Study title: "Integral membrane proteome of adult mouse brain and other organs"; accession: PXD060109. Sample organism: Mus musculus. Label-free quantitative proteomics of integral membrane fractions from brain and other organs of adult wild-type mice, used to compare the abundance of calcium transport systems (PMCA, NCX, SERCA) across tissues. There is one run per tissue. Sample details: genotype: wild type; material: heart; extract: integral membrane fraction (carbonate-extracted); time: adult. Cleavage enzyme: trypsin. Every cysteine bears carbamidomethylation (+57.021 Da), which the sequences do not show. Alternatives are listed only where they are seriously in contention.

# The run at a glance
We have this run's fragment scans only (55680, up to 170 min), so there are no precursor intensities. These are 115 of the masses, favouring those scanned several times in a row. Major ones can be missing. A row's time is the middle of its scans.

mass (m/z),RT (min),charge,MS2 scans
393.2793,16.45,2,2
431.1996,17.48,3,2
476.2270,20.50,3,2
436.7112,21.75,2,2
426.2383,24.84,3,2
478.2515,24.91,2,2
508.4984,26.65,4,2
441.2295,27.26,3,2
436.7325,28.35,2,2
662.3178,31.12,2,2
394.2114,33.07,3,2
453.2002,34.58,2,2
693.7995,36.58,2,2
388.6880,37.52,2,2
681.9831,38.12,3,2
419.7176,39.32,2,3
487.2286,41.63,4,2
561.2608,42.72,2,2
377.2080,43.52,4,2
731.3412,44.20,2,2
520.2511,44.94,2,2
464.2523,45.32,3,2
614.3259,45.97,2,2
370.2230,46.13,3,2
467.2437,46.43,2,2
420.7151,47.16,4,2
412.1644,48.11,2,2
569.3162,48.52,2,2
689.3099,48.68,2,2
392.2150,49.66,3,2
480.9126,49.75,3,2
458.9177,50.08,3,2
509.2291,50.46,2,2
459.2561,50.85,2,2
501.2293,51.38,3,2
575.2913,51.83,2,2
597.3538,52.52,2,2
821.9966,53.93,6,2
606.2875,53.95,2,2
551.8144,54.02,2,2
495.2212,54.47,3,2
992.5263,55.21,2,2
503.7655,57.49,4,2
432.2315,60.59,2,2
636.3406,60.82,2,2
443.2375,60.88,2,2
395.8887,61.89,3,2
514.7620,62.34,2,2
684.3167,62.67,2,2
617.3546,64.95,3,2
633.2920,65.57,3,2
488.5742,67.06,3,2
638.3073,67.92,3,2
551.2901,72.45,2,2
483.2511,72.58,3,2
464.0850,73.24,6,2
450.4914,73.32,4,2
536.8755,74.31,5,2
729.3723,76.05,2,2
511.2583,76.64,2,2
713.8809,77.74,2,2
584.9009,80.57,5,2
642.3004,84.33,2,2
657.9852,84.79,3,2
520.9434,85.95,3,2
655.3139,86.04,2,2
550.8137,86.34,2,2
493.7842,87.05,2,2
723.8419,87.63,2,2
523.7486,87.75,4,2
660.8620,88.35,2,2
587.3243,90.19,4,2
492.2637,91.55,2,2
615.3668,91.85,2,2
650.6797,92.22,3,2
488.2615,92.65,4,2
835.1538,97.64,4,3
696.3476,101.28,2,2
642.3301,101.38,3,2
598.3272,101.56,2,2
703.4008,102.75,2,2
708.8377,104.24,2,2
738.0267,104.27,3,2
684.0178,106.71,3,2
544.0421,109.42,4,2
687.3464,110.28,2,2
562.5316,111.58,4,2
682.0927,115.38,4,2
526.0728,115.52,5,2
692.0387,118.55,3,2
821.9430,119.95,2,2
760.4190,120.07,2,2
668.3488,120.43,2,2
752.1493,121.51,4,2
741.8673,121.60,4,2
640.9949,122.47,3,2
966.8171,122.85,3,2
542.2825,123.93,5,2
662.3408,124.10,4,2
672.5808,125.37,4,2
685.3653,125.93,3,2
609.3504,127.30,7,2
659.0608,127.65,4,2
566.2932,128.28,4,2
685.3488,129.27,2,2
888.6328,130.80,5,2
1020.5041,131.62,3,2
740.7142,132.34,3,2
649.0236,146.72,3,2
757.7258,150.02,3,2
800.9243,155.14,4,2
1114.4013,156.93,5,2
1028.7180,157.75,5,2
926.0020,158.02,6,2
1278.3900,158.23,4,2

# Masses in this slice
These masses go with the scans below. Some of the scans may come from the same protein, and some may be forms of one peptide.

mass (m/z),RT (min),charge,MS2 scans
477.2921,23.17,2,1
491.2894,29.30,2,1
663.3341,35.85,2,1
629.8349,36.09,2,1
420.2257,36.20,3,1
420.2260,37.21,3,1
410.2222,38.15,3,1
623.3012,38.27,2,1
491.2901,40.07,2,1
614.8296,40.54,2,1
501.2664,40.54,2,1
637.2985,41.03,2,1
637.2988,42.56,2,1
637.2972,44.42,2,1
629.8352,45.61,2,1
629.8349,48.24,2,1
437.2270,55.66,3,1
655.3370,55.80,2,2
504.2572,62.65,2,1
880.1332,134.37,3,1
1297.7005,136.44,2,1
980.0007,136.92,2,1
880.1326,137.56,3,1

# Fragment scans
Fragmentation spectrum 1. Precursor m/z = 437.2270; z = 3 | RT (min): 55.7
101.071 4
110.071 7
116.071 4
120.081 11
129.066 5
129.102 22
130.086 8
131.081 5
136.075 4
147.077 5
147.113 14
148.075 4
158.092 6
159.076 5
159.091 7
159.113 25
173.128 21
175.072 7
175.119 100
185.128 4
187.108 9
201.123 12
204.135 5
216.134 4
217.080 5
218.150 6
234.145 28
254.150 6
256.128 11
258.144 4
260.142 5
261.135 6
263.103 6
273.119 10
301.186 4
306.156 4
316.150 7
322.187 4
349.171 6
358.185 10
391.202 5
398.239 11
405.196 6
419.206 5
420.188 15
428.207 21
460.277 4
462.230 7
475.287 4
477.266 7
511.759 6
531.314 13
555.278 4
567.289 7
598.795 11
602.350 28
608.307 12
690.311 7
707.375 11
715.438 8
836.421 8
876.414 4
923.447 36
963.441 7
Likeliest peptide: ISSVSEVMKDSK [confident, 99%]
Peaks accounted for: 923.447 y8, 234.145 y2, 129.102 y1-H2O, 173.128 a2, 147.113 y1, 608.307 y5, 201.123 b2, 707.375 y6, 598.795 y11(2+), 130.086 y1-NH3, 836.421 y7, 462.230 y8(2+), 477.266 y4, 316.150 internal VSE, 511.759 y9(2+), 349.171 y3, 555.278 y10(2+), 216.134 y2-H2O

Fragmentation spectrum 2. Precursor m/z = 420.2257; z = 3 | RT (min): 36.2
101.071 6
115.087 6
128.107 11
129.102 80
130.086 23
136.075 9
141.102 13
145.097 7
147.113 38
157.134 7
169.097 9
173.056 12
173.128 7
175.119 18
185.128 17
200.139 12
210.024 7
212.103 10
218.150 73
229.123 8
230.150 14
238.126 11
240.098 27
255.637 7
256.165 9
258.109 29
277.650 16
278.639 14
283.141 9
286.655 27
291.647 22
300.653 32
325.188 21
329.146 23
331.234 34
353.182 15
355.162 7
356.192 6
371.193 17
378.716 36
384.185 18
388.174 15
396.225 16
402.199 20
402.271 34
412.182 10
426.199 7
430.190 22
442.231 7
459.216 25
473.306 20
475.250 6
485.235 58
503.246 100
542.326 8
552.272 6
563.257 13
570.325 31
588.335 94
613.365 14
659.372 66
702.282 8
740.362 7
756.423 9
Likeliest peptide: TKGDTPAS(fo)AALAK [fairly confident, 90%]
Peaks accounted for: 503.246 b5, 588.335 y6, 129.102 y1-H2O, 218.150 y2, 659.372 y7, 485.235 b5-H2O, 147.113 y1, 378.716 y8(2+), 402.271 y4, 331.234 y3, 300.653 b6(2+), 570.325 y6-H2O, 258.109 internal AS(fo)A, 240.098 internal AS(fo)A-H2O, 329.146 internal AS(fo)AA, 130.086 y1-NH3, 291.647 b6-H2O(2+), 402.199 b4, 473.306 y5, 384.185 b4-H2O, 371.193 internal S(fo)AAL, 185.128 internal AL, 230.150 b2, 141.102 internal PA-CO, 200.139 y2-H2O, 173.056 internal GD, 756.423 y8, 256.165 internal AAL, 169.097 internal PA, 426.199 internal PAS(fo)AA, 355.162 internal PAS(fo)A, 157.134 internal AL-CO, 475.250 a5

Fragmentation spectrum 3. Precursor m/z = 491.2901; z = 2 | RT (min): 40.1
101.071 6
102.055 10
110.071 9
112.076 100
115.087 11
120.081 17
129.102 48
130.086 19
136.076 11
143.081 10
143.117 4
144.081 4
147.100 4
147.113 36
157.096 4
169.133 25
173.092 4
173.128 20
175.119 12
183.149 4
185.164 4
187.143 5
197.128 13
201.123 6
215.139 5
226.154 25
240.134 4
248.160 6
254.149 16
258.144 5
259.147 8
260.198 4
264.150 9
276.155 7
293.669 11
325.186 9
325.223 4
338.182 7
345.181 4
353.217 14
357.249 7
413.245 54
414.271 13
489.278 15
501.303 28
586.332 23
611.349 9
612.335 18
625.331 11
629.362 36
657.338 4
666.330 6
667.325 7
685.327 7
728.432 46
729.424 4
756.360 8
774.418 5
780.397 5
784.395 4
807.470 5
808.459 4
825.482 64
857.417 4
Likeliest peptide: (fo)-KPVQSGPLK [leaning, 70%] / K(fo)PVQSGPLK [doubtful, 15%]
Same sequence; the site is what is uncertain.
Peaks accounted for (top candidate): 825.482 y8, 413.245 y8(2+), 129.102 a1, 728.432 y7, 629.362 y6, 147.113 y1, 501.303 y5, 169.133 internal PV-CO, 226.154 a2, 130.086 y1-NH3, 612.335 y6-NH3, 254.149 b2, 353.217 b3, 197.128 internal PV, 414.271 y4, 625.331 b6, 325.186 internal PVQ, 611.349 y6-H2O, 357.249 y3, 101.071 Imm-Q, 807.470 y8-H2O, 325.223 a3, 260.198 y2, 808.459 y8-NH3, 157.096 b1

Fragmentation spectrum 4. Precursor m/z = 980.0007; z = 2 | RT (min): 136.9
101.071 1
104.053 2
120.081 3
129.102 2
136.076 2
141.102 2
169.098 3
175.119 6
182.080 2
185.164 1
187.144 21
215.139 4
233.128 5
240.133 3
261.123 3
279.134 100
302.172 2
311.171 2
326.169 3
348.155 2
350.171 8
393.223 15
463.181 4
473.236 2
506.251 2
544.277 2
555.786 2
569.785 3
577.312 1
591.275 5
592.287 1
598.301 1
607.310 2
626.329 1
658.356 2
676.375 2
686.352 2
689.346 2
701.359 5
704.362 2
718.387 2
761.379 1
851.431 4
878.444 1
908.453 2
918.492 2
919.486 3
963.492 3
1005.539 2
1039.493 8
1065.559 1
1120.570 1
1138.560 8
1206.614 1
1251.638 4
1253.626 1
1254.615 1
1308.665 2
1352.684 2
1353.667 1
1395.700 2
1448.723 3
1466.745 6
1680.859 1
Likeliest peptide: TIPYSDKLFGMVLGSAPY [fairly confident, 90%]
Peaks accounted for: 279.134 y2, 187.144 a2, 350.171 y3, 1466.745 y14-H2O, 591.275 internal PYSDK, 215.139 b2, 463.181 internal PYSD, 169.098 internal AP, 120.081 Imm-F, 261.123 y2-H2O, 704.362 internal PYSDKL, 182.080 y1, 136.076 Imm-Y, 104.053 Imm-M, 348.155 internal PYS, 544.277 b5-H2O, 141.102 internal AP-CO, 1352.684 b12, 607.310 y6, 918.492 b8, 1680.859 b16, 1065.559 b9, 1253.626 b11

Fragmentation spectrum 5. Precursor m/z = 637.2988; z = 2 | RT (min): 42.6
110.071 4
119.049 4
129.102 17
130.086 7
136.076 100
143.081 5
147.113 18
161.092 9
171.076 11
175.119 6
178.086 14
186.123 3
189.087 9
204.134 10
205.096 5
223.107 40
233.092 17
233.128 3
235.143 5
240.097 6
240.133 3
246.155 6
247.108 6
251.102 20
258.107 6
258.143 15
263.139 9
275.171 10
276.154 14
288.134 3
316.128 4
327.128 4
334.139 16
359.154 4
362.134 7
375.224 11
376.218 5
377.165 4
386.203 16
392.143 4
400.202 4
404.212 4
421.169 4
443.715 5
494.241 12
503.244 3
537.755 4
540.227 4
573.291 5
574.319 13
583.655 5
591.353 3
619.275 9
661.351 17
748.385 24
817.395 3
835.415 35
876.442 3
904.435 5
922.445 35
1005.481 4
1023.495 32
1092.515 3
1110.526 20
Likeliest peptide: YSTSSSSGLT(fo)AGK [fairly confident, 85%]
Peaks accounted for: 136.076 Imm-Y, 223.107 a2, 835.415 y9, 922.445 y10, 1023.495 y11, 748.385 y8, 251.102 b2, 1110.526 y12, 147.113 y1, 129.102 y1-H2O, 661.351 y7, 233.092 b2-H2O, 334.139 b3-H2O, 386.203 y4-H2O, 258.143 y3-NH3, 574.319 y6, 171.076 internal ST-H2O, 204.134 y2, 275.171 y3, 161.092 internal ST-CO, 189.087 internal ST, 130.086 y1-NH3, 258.107 internal T(fo)AG, 240.097 internal T(fo)AG-H2O, 904.435 y10-H2O, 404.212 y4, 421.169 b4-H2O, 1005.481 y11-H2O, 503.244 y11-H2O(2+), 186.123 y2-H2O, 1092.515 y12-H2O

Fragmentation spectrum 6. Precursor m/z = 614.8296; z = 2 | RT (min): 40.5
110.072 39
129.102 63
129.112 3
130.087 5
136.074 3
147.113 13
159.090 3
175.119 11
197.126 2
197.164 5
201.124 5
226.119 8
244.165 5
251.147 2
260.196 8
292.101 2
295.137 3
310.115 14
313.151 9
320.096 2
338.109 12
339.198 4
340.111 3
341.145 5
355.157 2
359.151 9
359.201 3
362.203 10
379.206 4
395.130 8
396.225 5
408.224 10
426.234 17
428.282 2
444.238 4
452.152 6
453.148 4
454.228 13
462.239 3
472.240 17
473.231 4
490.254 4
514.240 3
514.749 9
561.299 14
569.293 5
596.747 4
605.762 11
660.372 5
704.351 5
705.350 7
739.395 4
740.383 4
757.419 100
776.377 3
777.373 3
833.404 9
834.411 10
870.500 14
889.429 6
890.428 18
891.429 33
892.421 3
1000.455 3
Likeliest peptide: DS(fo)KLPVAQSQK [tentative, 45%] / (fo)-DSKLPVAQSQK [tentative, 40%]
Same sequence; the site is what is uncertain.
Peaks accounted for (top candidate): 757.419 y7, 129.102 y1-H2O, 472.240 b4, 561.299 y5, 870.500 y8, 147.113 y1, 454.228 b4-H2O, 362.203 y3, 359.151 b3, 569.293 b5, 396.225 internal PVAQ, 130.087 y1-NH3, 341.145 b3-H2O, 660.372 y6, 379.206 y7(2+), 490.254 y4, 473.231 y4-NH3, 740.383 y7-NH3, 739.395 b7

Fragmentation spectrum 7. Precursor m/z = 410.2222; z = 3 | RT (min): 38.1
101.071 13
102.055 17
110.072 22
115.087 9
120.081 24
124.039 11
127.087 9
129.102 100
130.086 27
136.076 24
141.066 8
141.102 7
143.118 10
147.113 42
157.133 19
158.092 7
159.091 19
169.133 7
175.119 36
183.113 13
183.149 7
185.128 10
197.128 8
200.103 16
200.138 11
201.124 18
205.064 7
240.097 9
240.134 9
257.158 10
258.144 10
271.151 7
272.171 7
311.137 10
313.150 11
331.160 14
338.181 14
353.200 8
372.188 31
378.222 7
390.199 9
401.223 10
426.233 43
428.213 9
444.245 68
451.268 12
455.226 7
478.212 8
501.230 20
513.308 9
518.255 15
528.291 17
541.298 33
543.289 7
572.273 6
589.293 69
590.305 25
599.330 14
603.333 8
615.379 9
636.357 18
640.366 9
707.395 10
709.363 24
Likeliest peptide: DSKLPVAQS(fo)QK [fairly confident, 90%]
Peaks accounted for: 129.102 y1-H2O, 589.293 y5, 444.245 b4, 426.233 b4-H2O, 147.113 y1, 541.298 b5, 372.188 y3-H2O, 130.086 y1-NH3, 501.230 y4-NH3, 518.255 y4, 331.160 b3, 101.071 Imm-Q, 313.150 b3-H2O, 258.144 y2-NH3, 640.366 b6, 390.199 y3, 271.151 b5(2+), 572.273 y5-NH3

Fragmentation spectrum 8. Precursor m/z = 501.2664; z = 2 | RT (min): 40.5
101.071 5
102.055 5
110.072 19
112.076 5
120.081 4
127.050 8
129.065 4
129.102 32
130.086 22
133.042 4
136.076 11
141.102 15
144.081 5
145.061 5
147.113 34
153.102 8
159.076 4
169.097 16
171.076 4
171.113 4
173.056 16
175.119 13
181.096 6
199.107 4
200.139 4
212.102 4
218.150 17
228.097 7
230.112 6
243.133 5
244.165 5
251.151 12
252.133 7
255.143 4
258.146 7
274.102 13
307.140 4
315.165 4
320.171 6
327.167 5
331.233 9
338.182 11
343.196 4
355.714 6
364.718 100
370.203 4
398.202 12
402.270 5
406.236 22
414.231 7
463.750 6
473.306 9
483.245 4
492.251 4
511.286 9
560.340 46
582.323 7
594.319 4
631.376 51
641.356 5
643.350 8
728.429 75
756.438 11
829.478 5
Compared with scan 2, this peptide measures about 257.14 Da lighter. Shared peaks include scan 2's y1, y2, y3, y4 and y5.
Likeliest peptide: GDTPASAALAK [confident, 99%]
Peaks accounted for: 364.718 y8(2+), 728.429 y8, 631.376 y7, 560.340 y6, 147.113 y1, 129.102 y1-H2O, 406.236 y9-H2O(2+), 130.086 y1-NH3, 218.150 y2, 169.097 internal PA, 173.056 b2, 141.102 internal PA-CO, 274.102 b3, 398.202 internal PASAA, 331.233 y3, 511.286 internal PASAAL, 473.306 y5, 463.750 y10-H2O(2+), 355.714 y8-H2O(2+), 230.112 internal ASA, 181.096 internal TP-H2O, 327.167 internal PASA, 402.270 y4, 829.478 y9, 145.061 a2, 200.139 y2-H2O, 199.107 internal TP, 171.113 internal TP-CO, 159.076 internal AS, 343.196 internal SAAL, 212.102 internal ASA-H2O

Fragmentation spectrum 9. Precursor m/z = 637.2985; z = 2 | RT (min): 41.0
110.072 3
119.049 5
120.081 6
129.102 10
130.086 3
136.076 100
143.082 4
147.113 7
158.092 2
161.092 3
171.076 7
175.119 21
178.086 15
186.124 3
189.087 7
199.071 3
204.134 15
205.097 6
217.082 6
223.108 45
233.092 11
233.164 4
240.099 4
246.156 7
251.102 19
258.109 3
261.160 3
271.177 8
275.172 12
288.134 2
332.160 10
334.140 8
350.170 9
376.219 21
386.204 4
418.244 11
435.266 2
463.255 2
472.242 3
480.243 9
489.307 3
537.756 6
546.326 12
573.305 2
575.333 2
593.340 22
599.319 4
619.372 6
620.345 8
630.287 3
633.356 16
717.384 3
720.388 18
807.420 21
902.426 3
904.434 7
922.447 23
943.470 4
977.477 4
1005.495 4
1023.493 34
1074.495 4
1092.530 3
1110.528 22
Same precursor as scan 5, but 2 min earlier. A modification may sit on another residue here, which would move the fragments between the two sites. Recurring here: scan 5's b2, y1, y2, y3, y10, y11 and y12.
Likeliest peptide: YSTS(fo)SSSGLTAGK [fairly confident, 90%]
Peaks accounted for: 136.076 Imm-Y, 223.108 a2, 1023.493 y11, 922.447 y10, 1110.528 y12, 807.420 y9, 376.219 y4, 251.102 b2, 720.388 y8, 633.356 y7, 204.134 y2, 275.172 y3, 546.326 y6, 233.092 b2-H2O, 129.102 y1-H2O, 334.140 b3-H2O, 189.087 internal ST, 904.434 y10-H2O, 171.076 internal ST-H2O, 147.113 y1, 217.082 internal TS(fo), 161.092 internal ST-CO, 489.307 y5, 130.086 y1-NH3, 199.071 internal TS(fo)-H2O, 186.124 y2-H2O

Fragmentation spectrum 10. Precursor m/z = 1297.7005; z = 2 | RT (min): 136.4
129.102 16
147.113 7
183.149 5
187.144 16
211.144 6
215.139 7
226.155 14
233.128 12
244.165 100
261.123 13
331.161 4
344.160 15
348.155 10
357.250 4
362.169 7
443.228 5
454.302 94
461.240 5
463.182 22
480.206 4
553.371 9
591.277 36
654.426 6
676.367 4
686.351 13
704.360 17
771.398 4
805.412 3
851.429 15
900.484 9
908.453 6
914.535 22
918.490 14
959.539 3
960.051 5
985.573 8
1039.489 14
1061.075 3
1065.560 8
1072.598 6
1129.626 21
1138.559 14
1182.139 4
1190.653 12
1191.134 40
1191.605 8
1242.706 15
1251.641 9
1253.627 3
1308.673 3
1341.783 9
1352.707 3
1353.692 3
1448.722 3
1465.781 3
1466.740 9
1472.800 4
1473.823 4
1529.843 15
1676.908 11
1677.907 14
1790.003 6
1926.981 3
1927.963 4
Against scan 4, the neutral mass is about 635.40 Da heavier. The peaks in common include that scan's b2, b8, b9, b11 and b12. Shifted by that mass: scan 4's y2 to 914.535 (y8 here), y3 to 985.573 (y9 here), y6 to 1242.706 (y12 here).
Likeliest peptide: TIPYSDKLFGMVLGSAPYTVPLPK [confident, 99%]
Peaks accounted for: 244.165 y2, 454.302 y4, 591.277 internal PYSDK, 914.535 y8, 463.182 internal PYSD, 1129.626 y11, 704.360 internal PYSDKL, 129.102 y1-H2O, 187.144 a2, 344.160 internal PYT-H2O, 1242.706 y12, 1529.843 y15, 226.155 y2-H2O, 918.490 b8, 1677.907 y16 iso1, 261.123 internal PY, 1190.653 y22(2+), 233.128 internal PY-CO, 1676.908 y16, 348.155 internal PYS, 553.371 y5, 900.484 b8-H2O, 1341.783 y13, 1065.560 b9, 985.573 y9, 215.139 b2, 147.113 y1, 362.169 internal PYT, 1072.598 y10, 654.426 y6, 1790.003 y17, 211.144 internal IP, 183.149 internal IP-CO, 461.240 internal IPYS, 331.161 internal SDK, 357.250 y3, 1182.139 y22-NH3(2+), 1472.800 y14, 1352.707 b12, 1253.627 b11, 805.412 b7, 1465.781 b13, 959.539 y18(2+)

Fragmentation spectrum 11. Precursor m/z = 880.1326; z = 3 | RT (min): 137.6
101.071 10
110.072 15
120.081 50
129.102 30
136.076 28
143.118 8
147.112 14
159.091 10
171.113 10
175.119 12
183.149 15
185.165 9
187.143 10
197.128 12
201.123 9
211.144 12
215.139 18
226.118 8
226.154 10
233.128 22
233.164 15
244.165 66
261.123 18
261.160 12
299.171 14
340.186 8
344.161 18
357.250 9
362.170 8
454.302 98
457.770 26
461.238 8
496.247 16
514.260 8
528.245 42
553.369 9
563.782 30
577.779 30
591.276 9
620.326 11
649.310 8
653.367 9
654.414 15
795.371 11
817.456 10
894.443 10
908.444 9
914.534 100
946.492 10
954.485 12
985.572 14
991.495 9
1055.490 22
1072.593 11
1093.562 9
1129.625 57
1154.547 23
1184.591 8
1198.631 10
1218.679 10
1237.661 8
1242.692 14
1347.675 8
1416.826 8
Likeliest peptide: (fo)-TIPYSDKLFGM(ox)VLGSAPYTVPLPK [doubtful, 30%] / TIPYS(fo)DKLFGM(ox)VLGSAPYTVPLPK [doubtful, 25%] / TIPYSDK(fo)LFGM(ox)VLGSAPYTVPLPK [doubtful, 15%]
Same sequence; the site is what is uncertain.
Peaks accounted for (top candidate): 914.534 y8, 454.302 y4, 244.165 y2, 1129.625 y11, 120.081 Imm-F, 129.102 y1-H2O, 136.076 Imm-Y, 457.770 y8(2+), 233.128 internal PY-CO, 261.123 internal PY, 344.161 internal PYT-H2O, 215.139 a2, 654.414 y6, 233.164 internal LF-CO, 183.149 internal IP-CO, 147.112 y1, 985.572 y9, 261.160 internal LF, 211.144 internal IP, 197.128 internal VP, 1072.593 y10, 1198.631 y22(2+), 171.113 internal LG, 946.492 b8, 226.154 y2-H2O, 201.123 internal TV, 553.369 y5, 591.276 internal PYSDK, 1093.562 b9, 357.250 y3, 143.118 internal LG-CO, 461.238 internal IPYS, 340.186 b3, 362.170 internal PYT, 649.310 b11(2+)

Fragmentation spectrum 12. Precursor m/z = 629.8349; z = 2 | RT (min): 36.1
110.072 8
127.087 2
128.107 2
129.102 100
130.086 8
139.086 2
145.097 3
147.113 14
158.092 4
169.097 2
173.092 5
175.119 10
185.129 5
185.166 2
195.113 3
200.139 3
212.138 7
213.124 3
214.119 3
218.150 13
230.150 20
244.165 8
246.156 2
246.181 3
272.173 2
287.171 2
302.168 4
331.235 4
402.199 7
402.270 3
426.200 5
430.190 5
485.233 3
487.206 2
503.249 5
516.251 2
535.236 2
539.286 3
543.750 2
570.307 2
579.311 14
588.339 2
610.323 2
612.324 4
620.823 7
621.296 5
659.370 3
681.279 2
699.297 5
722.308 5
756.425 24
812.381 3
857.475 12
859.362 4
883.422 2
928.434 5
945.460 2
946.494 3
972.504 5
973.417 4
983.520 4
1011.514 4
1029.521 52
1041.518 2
Same neutral mass as scan 2, in a different charge state and at about the same time. Shared peaks include that scan's b5, y1, y2, y3, y4, y6, y7 and y8.
Likeliest peptide: TKGDTPAS(fo)AALAK [fairly confident, 85%]
Peaks accounted for: 129.102 y1-H2O, 1029.521 y11, 756.425 y8, 230.150 b2, 579.311 y12(2+), 147.113 y1, 218.150 y2, 857.475 y9, 130.086 y1-NH3, 620.823 precursor-H2O(2+), 402.199 b4, 212.138 b2-H2O, 972.504 y10, 503.249 b5, 426.200 internal PAS(fo)AA, 928.434 b10, 185.129 internal AL, 331.235 y3, 1011.514 y11-H2O, 539.286 internal PAS(fo)AAL, 213.124 b2-NH3, 485.233 b5-H2O, 402.270 y4, 200.139 y2-H2O, 659.370 y7, 570.307 y12-H2O(2+), 588.339 y6, 1041.518 b11, 169.097 internal PA, 287.171 b3

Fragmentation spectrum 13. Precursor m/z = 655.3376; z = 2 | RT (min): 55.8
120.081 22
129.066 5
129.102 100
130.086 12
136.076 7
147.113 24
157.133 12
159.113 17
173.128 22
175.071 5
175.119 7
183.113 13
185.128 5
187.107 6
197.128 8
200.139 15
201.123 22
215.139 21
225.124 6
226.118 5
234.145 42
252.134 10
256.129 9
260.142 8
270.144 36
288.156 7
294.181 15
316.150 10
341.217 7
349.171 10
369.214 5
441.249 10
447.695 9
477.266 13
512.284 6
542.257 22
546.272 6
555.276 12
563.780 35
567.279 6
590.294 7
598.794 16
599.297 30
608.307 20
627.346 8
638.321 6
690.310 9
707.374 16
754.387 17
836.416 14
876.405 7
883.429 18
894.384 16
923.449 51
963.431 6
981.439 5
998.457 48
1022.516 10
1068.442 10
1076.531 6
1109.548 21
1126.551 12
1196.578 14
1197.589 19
The same neutral mass as scan 1, at another charge and at about the same time. The peaks in common include that scan's y3, y4, y5, y6, y7, y8, y10(2+) and y11(2+).
Likeliest peptide: ISSVSEVMKDSK [confident, 99%]
Peaks accounted for: 129.102 y1-H2O, 923.449 y8, 234.145 y2, 270.144 b3-H2O, 147.113 y1, 173.128 a2, 201.123 b2, 1109.548 y10, 608.307 y5, 1197.589 y11 iso1, 707.374 y6, 598.794 y11(2+), 1196.578 y11, 836.416 y7, 183.113 b2-H2O, 477.266 y4, 130.086 y1-NH3, 555.276 y10(2+), 1022.516 y9, 316.150 internal VSE, 349.171 y3, 288.156 b3, 590.294 y5-H2O, 546.272 y10-H2O(2+), 1076.531 b10, 369.214 b4-H2O

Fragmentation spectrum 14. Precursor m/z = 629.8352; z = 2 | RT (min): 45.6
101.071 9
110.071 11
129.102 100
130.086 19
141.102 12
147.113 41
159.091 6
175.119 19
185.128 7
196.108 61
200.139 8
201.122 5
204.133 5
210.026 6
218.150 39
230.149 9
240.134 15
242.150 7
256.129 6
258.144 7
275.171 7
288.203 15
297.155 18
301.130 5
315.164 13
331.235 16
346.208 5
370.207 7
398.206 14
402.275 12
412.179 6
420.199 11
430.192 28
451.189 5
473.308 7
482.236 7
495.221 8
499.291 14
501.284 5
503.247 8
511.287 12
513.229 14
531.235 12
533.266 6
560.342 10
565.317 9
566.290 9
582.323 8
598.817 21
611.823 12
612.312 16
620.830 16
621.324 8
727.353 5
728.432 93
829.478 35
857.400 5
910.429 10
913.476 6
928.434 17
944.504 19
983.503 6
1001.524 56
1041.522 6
The same neutral mass as scan 2, in a different charge state, but 9 min later. A modification may sit on another residue here, which would move the fragments between the two sites. Shared peaks include scan 2's y1, y2, y3, y4 and y5.
Likeliest peptide: (fo)-TKGDTPASAALAK [fairly confident, 85%] / T(fo)KGDTPASAALAK [doubtful, 5%]
Same sequence; the site is what is uncertain.
Peaks accounted for (top candidate): 129.102 y1-H2O, 728.432 y8, 1001.524 y11, 147.113 y1, 218.150 y2, 829.478 y9, 430.192 b4, 130.086 y1-NH3, 944.504 y10, 297.155 b3-H2O, 928.434 b10, 620.830 precursor-H2O(2+), 331.235 y3, 240.134 b2-H2O, 513.229 b5-H2O, 398.206 internal PASAA, 315.164 b3, 402.275 y4, 511.287 internal PASAAL, 531.235 b5, 420.199 b9-H2O(2+), 910.429 b10-H2O, 560.342 y6, 565.317 y12(2+), 230.149 a2, 200.139 y2-H2O, 621.324 precursor-NH3(2+), 503.247 a5, 185.128 internal AL, 258.144 b2, 473.308 y5, 983.503 y11-H2O, 1041.522 b11, 412.179 b4-H2O, 256.129 internal PAS, 857.400 b9, 201.122 y2-NH3

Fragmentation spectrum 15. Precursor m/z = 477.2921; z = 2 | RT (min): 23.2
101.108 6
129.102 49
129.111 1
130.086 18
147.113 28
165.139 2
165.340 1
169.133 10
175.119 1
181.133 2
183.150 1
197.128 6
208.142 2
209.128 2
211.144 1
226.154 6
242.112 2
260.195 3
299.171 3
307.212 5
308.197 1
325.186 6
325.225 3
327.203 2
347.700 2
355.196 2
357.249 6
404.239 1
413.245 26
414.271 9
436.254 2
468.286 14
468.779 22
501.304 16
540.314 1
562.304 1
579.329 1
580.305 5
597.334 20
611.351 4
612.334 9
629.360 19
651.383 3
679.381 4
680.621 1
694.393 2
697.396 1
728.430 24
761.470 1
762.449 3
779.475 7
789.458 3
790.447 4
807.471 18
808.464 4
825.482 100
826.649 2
Likeliest peptide: KPVQSGPLK [confident, 99%]
Peaks accounted for: 825.482 y8, 129.102 y1-H2O, 147.113 y1, 413.245 y8(2+), 728.430 y7, 468.779 precursor-NH3(2+), 597.334 b6, 629.360 y6, 807.471 b8, 130.086 y1-NH3, 501.304 y5, 468.286 precursor-H2O(2+), 169.133 internal PV-CO, 612.334 y6-NH3, 414.271 y4, 779.475 a8, 325.186 internal PVQ, 357.249 y3, 226.154 b2, 197.128 internal PV, 101.108 a1, 580.305 b6-NH3, 307.212 b3-H2O, 611.351 y6-H2O, 790.447 b8-NH3, 808.464 y8-NH3, 260.195 y2, 325.225 b3, 299.171 b6(2+), 789.458 b8-H2O, 242.112 internal SGP, 436.254 b4-NH3, 209.128 b2-NH3, 355.196 internal SGPL, 347.700 b7(2+), 208.142 b2-H2O, 694.393 b7, 211.144 internal PL, 183.150 internal PL-CO, 540.314 b5, 579.329 b6-H2O, 404.239 b8(2+), 308.197 b3-NH3

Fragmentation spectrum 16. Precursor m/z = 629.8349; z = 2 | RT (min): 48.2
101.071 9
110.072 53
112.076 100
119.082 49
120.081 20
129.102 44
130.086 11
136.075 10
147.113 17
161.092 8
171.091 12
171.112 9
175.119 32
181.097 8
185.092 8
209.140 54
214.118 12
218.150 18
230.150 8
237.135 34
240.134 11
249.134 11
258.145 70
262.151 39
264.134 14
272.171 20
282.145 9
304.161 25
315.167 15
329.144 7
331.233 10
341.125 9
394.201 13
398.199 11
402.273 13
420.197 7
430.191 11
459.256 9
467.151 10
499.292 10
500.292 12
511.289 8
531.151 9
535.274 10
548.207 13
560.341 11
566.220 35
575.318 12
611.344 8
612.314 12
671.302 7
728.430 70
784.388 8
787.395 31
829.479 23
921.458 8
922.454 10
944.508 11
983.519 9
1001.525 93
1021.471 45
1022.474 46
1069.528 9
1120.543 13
Same precursor as scan 12, but 12 min later. A modification may sit on another residue here, which would move the fragments between the two sites. Recurring here: scan 12's y1, y2, y3 and y4.
Likeliest peptide: TK(fo)GDTPASAALAK [leaning, 80%] / (fo)-TKGDTPASAALAK [doubtful, 10%]
Same sequence; the site is what is uncertain.
Peaks accounted for (top candidate): 1001.525 y11, 258.145 b2, 728.430 y8, 129.102 y1-H2O, 829.479 y9, 218.150 y2, 147.113 y1, 315.167 b3, 402.273 y4, 130.086 y1-NH3, 430.191 b4, 240.134 b2-H2O, 560.341 y6, 944.508 y10, 331.233 y3, 983.519 y11-H2O, 511.289 internal PASAAL, 230.150 a2, 420.197 b9-H2O(2+), 329.144 internal K(fo)GD

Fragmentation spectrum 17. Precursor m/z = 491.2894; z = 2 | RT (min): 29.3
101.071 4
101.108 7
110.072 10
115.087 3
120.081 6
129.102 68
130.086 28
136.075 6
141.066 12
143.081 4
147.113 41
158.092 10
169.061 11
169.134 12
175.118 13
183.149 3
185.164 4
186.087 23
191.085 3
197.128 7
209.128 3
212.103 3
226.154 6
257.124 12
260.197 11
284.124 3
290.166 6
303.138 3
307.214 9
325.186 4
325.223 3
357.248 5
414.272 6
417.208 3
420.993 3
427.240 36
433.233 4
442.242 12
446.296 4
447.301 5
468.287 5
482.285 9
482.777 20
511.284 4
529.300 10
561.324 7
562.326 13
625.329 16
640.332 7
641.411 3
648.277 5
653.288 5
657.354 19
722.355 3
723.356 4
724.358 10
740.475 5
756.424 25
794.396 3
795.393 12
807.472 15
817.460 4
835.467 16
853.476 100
Relative to scan 15, the neutral mass is about 27.99 Da heavier. The peaks in common include scan 15's b2, b3, y1, y2, y3 and y4. Shifted by that mass: scan 15's b6 to 625.329, b8 to 835.467, y5 to 529.300, y6 to 657.354, y7 to 756.424.
Likeliest peptide: KPVQS(fo)GPLK [fairly confident, 90%]
Peaks accounted for: 853.476 y8, 129.102 y1-H2O, 147.113 y1, 427.240 y8(2+), 130.086 y1-NH3, 756.424 y7, 482.777 precursor-NH3(2+), 657.354 y6, 625.329 b6, 835.467 b8, 807.472 a8, 169.134 internal PV-CO, 260.197 y2, 529.300 y5, 482.285 precursor-H2O(2+), 307.214 b3-H2O, 197.128 internal PV, 640.332 y6-NH3, 101.108 a1, 226.154 b2, 414.272 y4, 357.248 y3, 325.186 internal PVQ, 511.284 y5-H2O, 101.071 Imm-Q, 817.460 b8-H2O, 209.128 b2-NH3, 325.223 b3

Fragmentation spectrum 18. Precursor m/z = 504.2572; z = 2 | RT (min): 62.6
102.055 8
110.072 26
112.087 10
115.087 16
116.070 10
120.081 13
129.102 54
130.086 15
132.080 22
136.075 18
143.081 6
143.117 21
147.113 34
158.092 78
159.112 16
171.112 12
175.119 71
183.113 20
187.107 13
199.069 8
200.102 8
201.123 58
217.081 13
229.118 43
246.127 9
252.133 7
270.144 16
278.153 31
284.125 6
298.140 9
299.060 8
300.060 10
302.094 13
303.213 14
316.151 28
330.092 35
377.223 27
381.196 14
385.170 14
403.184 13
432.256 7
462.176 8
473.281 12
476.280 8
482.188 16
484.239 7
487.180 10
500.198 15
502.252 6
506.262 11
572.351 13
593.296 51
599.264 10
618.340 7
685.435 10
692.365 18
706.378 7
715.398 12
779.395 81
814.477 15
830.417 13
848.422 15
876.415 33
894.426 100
Likeliest peptide: IS(fo)SVSEVMK [fairly confident, 85%] / ISS(fo)VSEVMK [doubtful, 5%]
Same sequence; the site is what is uncertain.
Peaks accounted for (top candidate): 894.426 y8, 779.395 y7, 201.123 a2, 129.102 y1-H2O, 593.296 y5, 229.118 b2, 147.113 y1, 876.415 y8-H2O, 278.153 y2, 316.151 b3, 377.223 y3, 692.365 y6, 159.112 internal SV-CO, 130.086 y1-NH3, 381.196 y7-H2O(2+), 187.107 internal SV, 217.081 internal SE, 403.184 internal SVSE, 506.262 y4, 298.140 b3-H2O, 102.055 Imm-E, 484.239 b5-H2O, 502.252 b5

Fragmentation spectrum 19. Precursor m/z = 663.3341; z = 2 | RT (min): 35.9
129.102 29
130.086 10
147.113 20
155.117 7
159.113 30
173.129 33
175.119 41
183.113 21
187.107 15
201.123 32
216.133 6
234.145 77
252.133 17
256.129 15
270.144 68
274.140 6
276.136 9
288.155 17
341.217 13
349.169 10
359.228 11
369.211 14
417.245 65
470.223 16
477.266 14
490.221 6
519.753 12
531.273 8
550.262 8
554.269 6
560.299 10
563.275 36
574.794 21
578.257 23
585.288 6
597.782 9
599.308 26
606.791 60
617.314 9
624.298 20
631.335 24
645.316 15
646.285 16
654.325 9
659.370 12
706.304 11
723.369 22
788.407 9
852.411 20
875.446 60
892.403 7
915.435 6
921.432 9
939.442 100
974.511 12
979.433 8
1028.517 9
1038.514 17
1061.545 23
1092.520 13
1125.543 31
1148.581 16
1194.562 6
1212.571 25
Relative to scan 13, the neutral mass is about 15.99 Da heavier. The peaks in common include that scan's b2, b3, y1, y2, y3 and y4. Shifted by that mass: that scan's b10 to 1092.520, y5 to 624.298, y6 to 723.369, y7 to 852.411, y8 to 939.442.
Likeliest peptide: ISSVSEVM(ox)KDSK [confident, 99%]
Peaks accounted for: 939.442 y8, 234.145 y2, 270.144 b3-H2O, 606.791 y11(2+), 875.446 y8-CH4SO, 563.275 y10(2+), 173.129 a2, 201.123 b2, 1125.543 y10, 159.113 internal SV-CO, 129.102 y1-H2O, 1212.571 y11, 631.335 precursor-CH4SO(2+), 1061.545 y10-CH4SO, 723.369 y6, 574.794 y11-CH4SO(2+), 183.113 b2-H2O, 624.298 y5, 852.411 y7, 147.113 y1, 288.155 b3, 1038.514 y9, 1148.581 y11-CH4SO, 470.223 y8(2+), 187.107 internal SV, 256.129 internal SSV-H2O, 477.266 y4, 369.211 b4-H2O, 1092.520 b10, 659.370 y6-CH4SO, 974.511 y9-CH4SO, 560.299 y5-CH4SO, 349.169 y3, 130.086 y1-NH3, 597.782 y11-H2O(2+), 1028.517 b10-CH4SO, 654.325 precursor-H2O(2+), 921.432 y8-H2O, 276.136 internal M(ox)K, 531.273 y10-CH4SO(2+), 585.288 b6-H2O, 274.140 internal SSV, 216.133 y2-H2O, 554.269 y10-H2O(2+), 1194.562 y11-H2O

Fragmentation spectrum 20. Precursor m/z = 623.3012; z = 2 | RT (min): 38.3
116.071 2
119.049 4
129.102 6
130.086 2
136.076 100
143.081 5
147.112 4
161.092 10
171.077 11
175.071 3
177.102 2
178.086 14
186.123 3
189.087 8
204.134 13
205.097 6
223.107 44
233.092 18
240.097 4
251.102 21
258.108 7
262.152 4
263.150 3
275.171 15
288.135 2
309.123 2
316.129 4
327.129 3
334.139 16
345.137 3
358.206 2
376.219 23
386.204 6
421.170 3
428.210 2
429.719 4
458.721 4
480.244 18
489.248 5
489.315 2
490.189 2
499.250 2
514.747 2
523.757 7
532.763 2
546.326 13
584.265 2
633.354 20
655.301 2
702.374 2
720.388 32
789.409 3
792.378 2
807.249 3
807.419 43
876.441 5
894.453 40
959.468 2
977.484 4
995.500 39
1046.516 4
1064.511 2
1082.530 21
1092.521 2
Against scan 9, this peptide measures about 27.99 Da lighter. Shared peaks include that scan's y1, y2, y3, y4, y6, y7, y8 and y9. Moved by the same mass: scan 9's y10 to 894.453, y11 to 995.500, y12 to 1082.530.
Likeliest peptide: YSTSSSSGLTAGK [confident, 99%]
Peaks accounted for: 136.076 Imm-Y, 223.107 a2, 807.419 y9, 894.453 y10, 995.500 y11, 720.388 y8, 376.219 y4, 251.102 b2, 1082.530 y12, 633.354 y7, 233.092 b2-H2O, 334.139 b3-H2O, 275.171 y3, 546.326 y6, 204.134 y2, 171.077 internal ST-H2O, 161.092 internal ST-CO, 189.087 internal ST, 129.102 y1-H2O, 876.441 y10-H2O, 489.248 y11-H2O(2+), 977.484 y11-H2O, 147.112 y1, 789.409 y9-H2O, 186.123 y2-H2O, 175.071 internal SS, 421.170 b4-H2O, 130.086 y1-NH3, 1064.511 y12-H2O, 532.763 y12-H2O(2+), 358.206 y4-H2O, 702.374 y8-H2O

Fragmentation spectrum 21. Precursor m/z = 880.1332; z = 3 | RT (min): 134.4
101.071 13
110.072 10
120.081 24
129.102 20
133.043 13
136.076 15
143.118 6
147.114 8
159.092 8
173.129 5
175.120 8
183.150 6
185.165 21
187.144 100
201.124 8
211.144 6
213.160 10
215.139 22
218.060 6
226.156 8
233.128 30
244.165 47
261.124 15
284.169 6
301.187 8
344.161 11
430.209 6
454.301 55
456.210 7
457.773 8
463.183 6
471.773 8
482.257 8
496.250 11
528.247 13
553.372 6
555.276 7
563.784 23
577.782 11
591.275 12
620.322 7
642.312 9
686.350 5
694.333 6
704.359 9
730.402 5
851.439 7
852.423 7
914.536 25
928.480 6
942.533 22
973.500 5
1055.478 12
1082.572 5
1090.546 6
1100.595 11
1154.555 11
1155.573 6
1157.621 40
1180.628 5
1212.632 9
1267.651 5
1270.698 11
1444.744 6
Likeliest peptide: TIPYSDKLFGM(ox)VLGS(fo)APYTVPLPK [doubtful, 30%] / TIPYSDKLFGM(ox)VLGSAPYT(fo)VPLPK [doubtful, 5%]
Same sequence; the site is what is uncertain.
Peaks accounted for (top candidate): 187.144 a2, 454.301 y4, 244.165 y2, 1157.621 y11, 233.128 internal PY-CO, 914.536 y8, 120.081 Imm-F, 215.139 b2, 185.165 internal VL-CO, 129.102 y1-H2O, 136.076 Imm-Y, 261.124 internal PY, 591.275 internal PYSDK, 1270.698 y12, 1100.595 y10, 213.160 internal VL, 704.359 internal PYSDKL, 1212.632 y22(2+), 147.114 y1, 201.124 internal TV, 226.156 y2-H2O, 457.773 y8(2+), 183.150 internal IP-CO, 553.372 y5, 463.183 internal PYSD, 211.144 internal IP, 173.129 internal TV-CO, 1180.628 y22-CH4SO(2+), 1082.572 y20(2+)

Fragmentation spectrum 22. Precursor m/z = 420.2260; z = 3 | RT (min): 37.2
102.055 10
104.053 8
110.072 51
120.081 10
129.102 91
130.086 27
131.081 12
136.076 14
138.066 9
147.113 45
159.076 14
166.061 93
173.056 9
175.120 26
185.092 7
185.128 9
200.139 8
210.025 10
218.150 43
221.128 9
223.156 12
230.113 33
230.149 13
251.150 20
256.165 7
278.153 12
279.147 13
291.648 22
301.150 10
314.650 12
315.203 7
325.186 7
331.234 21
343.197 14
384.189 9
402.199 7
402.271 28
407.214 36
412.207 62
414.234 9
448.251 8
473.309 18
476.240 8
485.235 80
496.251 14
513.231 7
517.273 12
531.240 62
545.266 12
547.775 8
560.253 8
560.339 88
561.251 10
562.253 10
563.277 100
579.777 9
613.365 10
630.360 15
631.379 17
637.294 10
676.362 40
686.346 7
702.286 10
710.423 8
Same neutral mass as scan 14, in a different charge state, but 8 min earlier. A modification may sit on another residue here, which would move the fragments between the two sites. Recurring here: that scan's b5, y1, y2, y3, y4, y5 and y6.
Likeliest peptide: TKGDT(fo)PASAALAK [fairly confident, 90%]
Peaks accounted for: 129.102 y1-H2O, 560.339 y6, 531.240 b5, 147.113 y1, 218.150 y2, 230.113 internal ASA, 402.271 y4, 130.086 y1-NH3, 331.234 y3, 473.309 y5, 631.379 y7, 343.197 internal SAAL, 230.149 b2, 314.650 b6(2+), 301.150 internal KGD, 613.365 y7-H2O, 384.189 b4-H2O, 547.775 b12-H2O(2+), 200.139 y2-H2O, 710.423 y8-H2O, 256.165 internal AAL, 513.231 b5-H2O, 402.199 b4

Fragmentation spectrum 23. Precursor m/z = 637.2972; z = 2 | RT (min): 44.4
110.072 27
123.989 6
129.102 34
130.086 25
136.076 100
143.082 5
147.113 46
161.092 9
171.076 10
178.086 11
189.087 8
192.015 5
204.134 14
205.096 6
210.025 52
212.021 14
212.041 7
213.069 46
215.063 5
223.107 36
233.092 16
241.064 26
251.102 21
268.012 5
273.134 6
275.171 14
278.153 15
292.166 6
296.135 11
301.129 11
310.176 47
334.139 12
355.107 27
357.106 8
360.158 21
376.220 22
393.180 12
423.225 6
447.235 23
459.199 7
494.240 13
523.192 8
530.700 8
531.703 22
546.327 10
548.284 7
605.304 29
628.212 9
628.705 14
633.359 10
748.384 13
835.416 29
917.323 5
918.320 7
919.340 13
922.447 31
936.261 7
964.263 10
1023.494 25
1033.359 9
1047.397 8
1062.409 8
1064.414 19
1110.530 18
Same precursor as scan 9, but 3 min later. A modification may sit on another residue here, which would move the fragments between the two sites. Recurring here: that scan's y2, y3, y4, y6, y7, y10, y11 and y12.
Likeliest peptide: YSTSSS(fo)SGLTAGK [fairly confident, 85%]
Peaks accounted for: 136.076 Imm-Y, 147.113 y1, 223.107 a2, 129.102 y1-H2O, 922.447 y10, 835.416 y9, 1023.494 y11, 130.086 y1-NH3, 376.220 y4, 251.102 b2, 1110.530 y12, 233.092 b2-H2O, 204.134 y2, 275.171 y3, 748.384 y8, 334.139 b3-H2O, 633.359 y7, 546.327 y6

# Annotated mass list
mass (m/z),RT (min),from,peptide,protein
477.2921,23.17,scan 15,KPVQSGPLK,Immt
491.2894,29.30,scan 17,KPVQS(fo)GPLK,Immt
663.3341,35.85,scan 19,ISSVSEVM(ox)KDSK,Immt
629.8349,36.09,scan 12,TKGDTPAS(fo)AALAK,a variant or close relative of Immt
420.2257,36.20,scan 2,TKGDTPAS(fo)AALAK,a variant or close relative of Immt
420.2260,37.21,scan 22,TKGDT(fo)PASAALAK,a variant or close relative of Immt
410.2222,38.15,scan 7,DSKLPVAQS(fo)QK,Immt
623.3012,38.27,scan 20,YSTSSSSGLTAGK,Immt
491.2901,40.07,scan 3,(fo)-KPVQSGPLK (site uncertain),Immt
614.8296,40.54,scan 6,DS(fo)KLPVAQSQK (site uncertain),Immt
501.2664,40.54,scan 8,GDTPASAALAK,a variant or close relative of Immt
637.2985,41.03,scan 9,YSTS(fo)SSSGLTAGK,Immt
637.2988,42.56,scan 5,YSTSSSSGLT(fo)AGK,Immt
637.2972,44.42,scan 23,YSTSSS(fo)SGLTAGK,Immt
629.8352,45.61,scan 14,(fo)-TKGDTPASAALAK (site uncertain),a variant or close relative of Immt
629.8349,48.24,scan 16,TK(fo)GDTPASAALAK (site uncertain),a variant or close relative of Immt
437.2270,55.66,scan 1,ISSVSEVMKDSK,Immt
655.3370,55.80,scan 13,ISSVSEVMKDSK,Immt
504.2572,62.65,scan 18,IS(fo)SVSEVMK (site uncertain),Immt
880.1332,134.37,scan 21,TIPYSDKLFGM(ox)VLGS(fo)APYTVPLPK (only a guess),"Immt, if the peptide is right"
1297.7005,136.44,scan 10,TIPYSDKLFGMVLGSAPYTVPLPK,Immt
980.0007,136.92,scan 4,TIPYSDKLFGMVLGSAPY,Immt
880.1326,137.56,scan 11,(fo)-TIPYSDKLFGM(ox)VLGSAPYTVPLPK (only a guess),"Immt, if the peptide is right"

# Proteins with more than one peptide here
- Scans 1, 2, 3, 4, 5, 6, 7, 8, 9, 10, 12, 13, 14, 15, 16, 17, 18, 19, 20, 22 and 23: 9 peptides of MICOS complex subunit Mic60 (Immt, Q8CAQ8) or of its close relatives. Scans 11 and 21 may belong here too.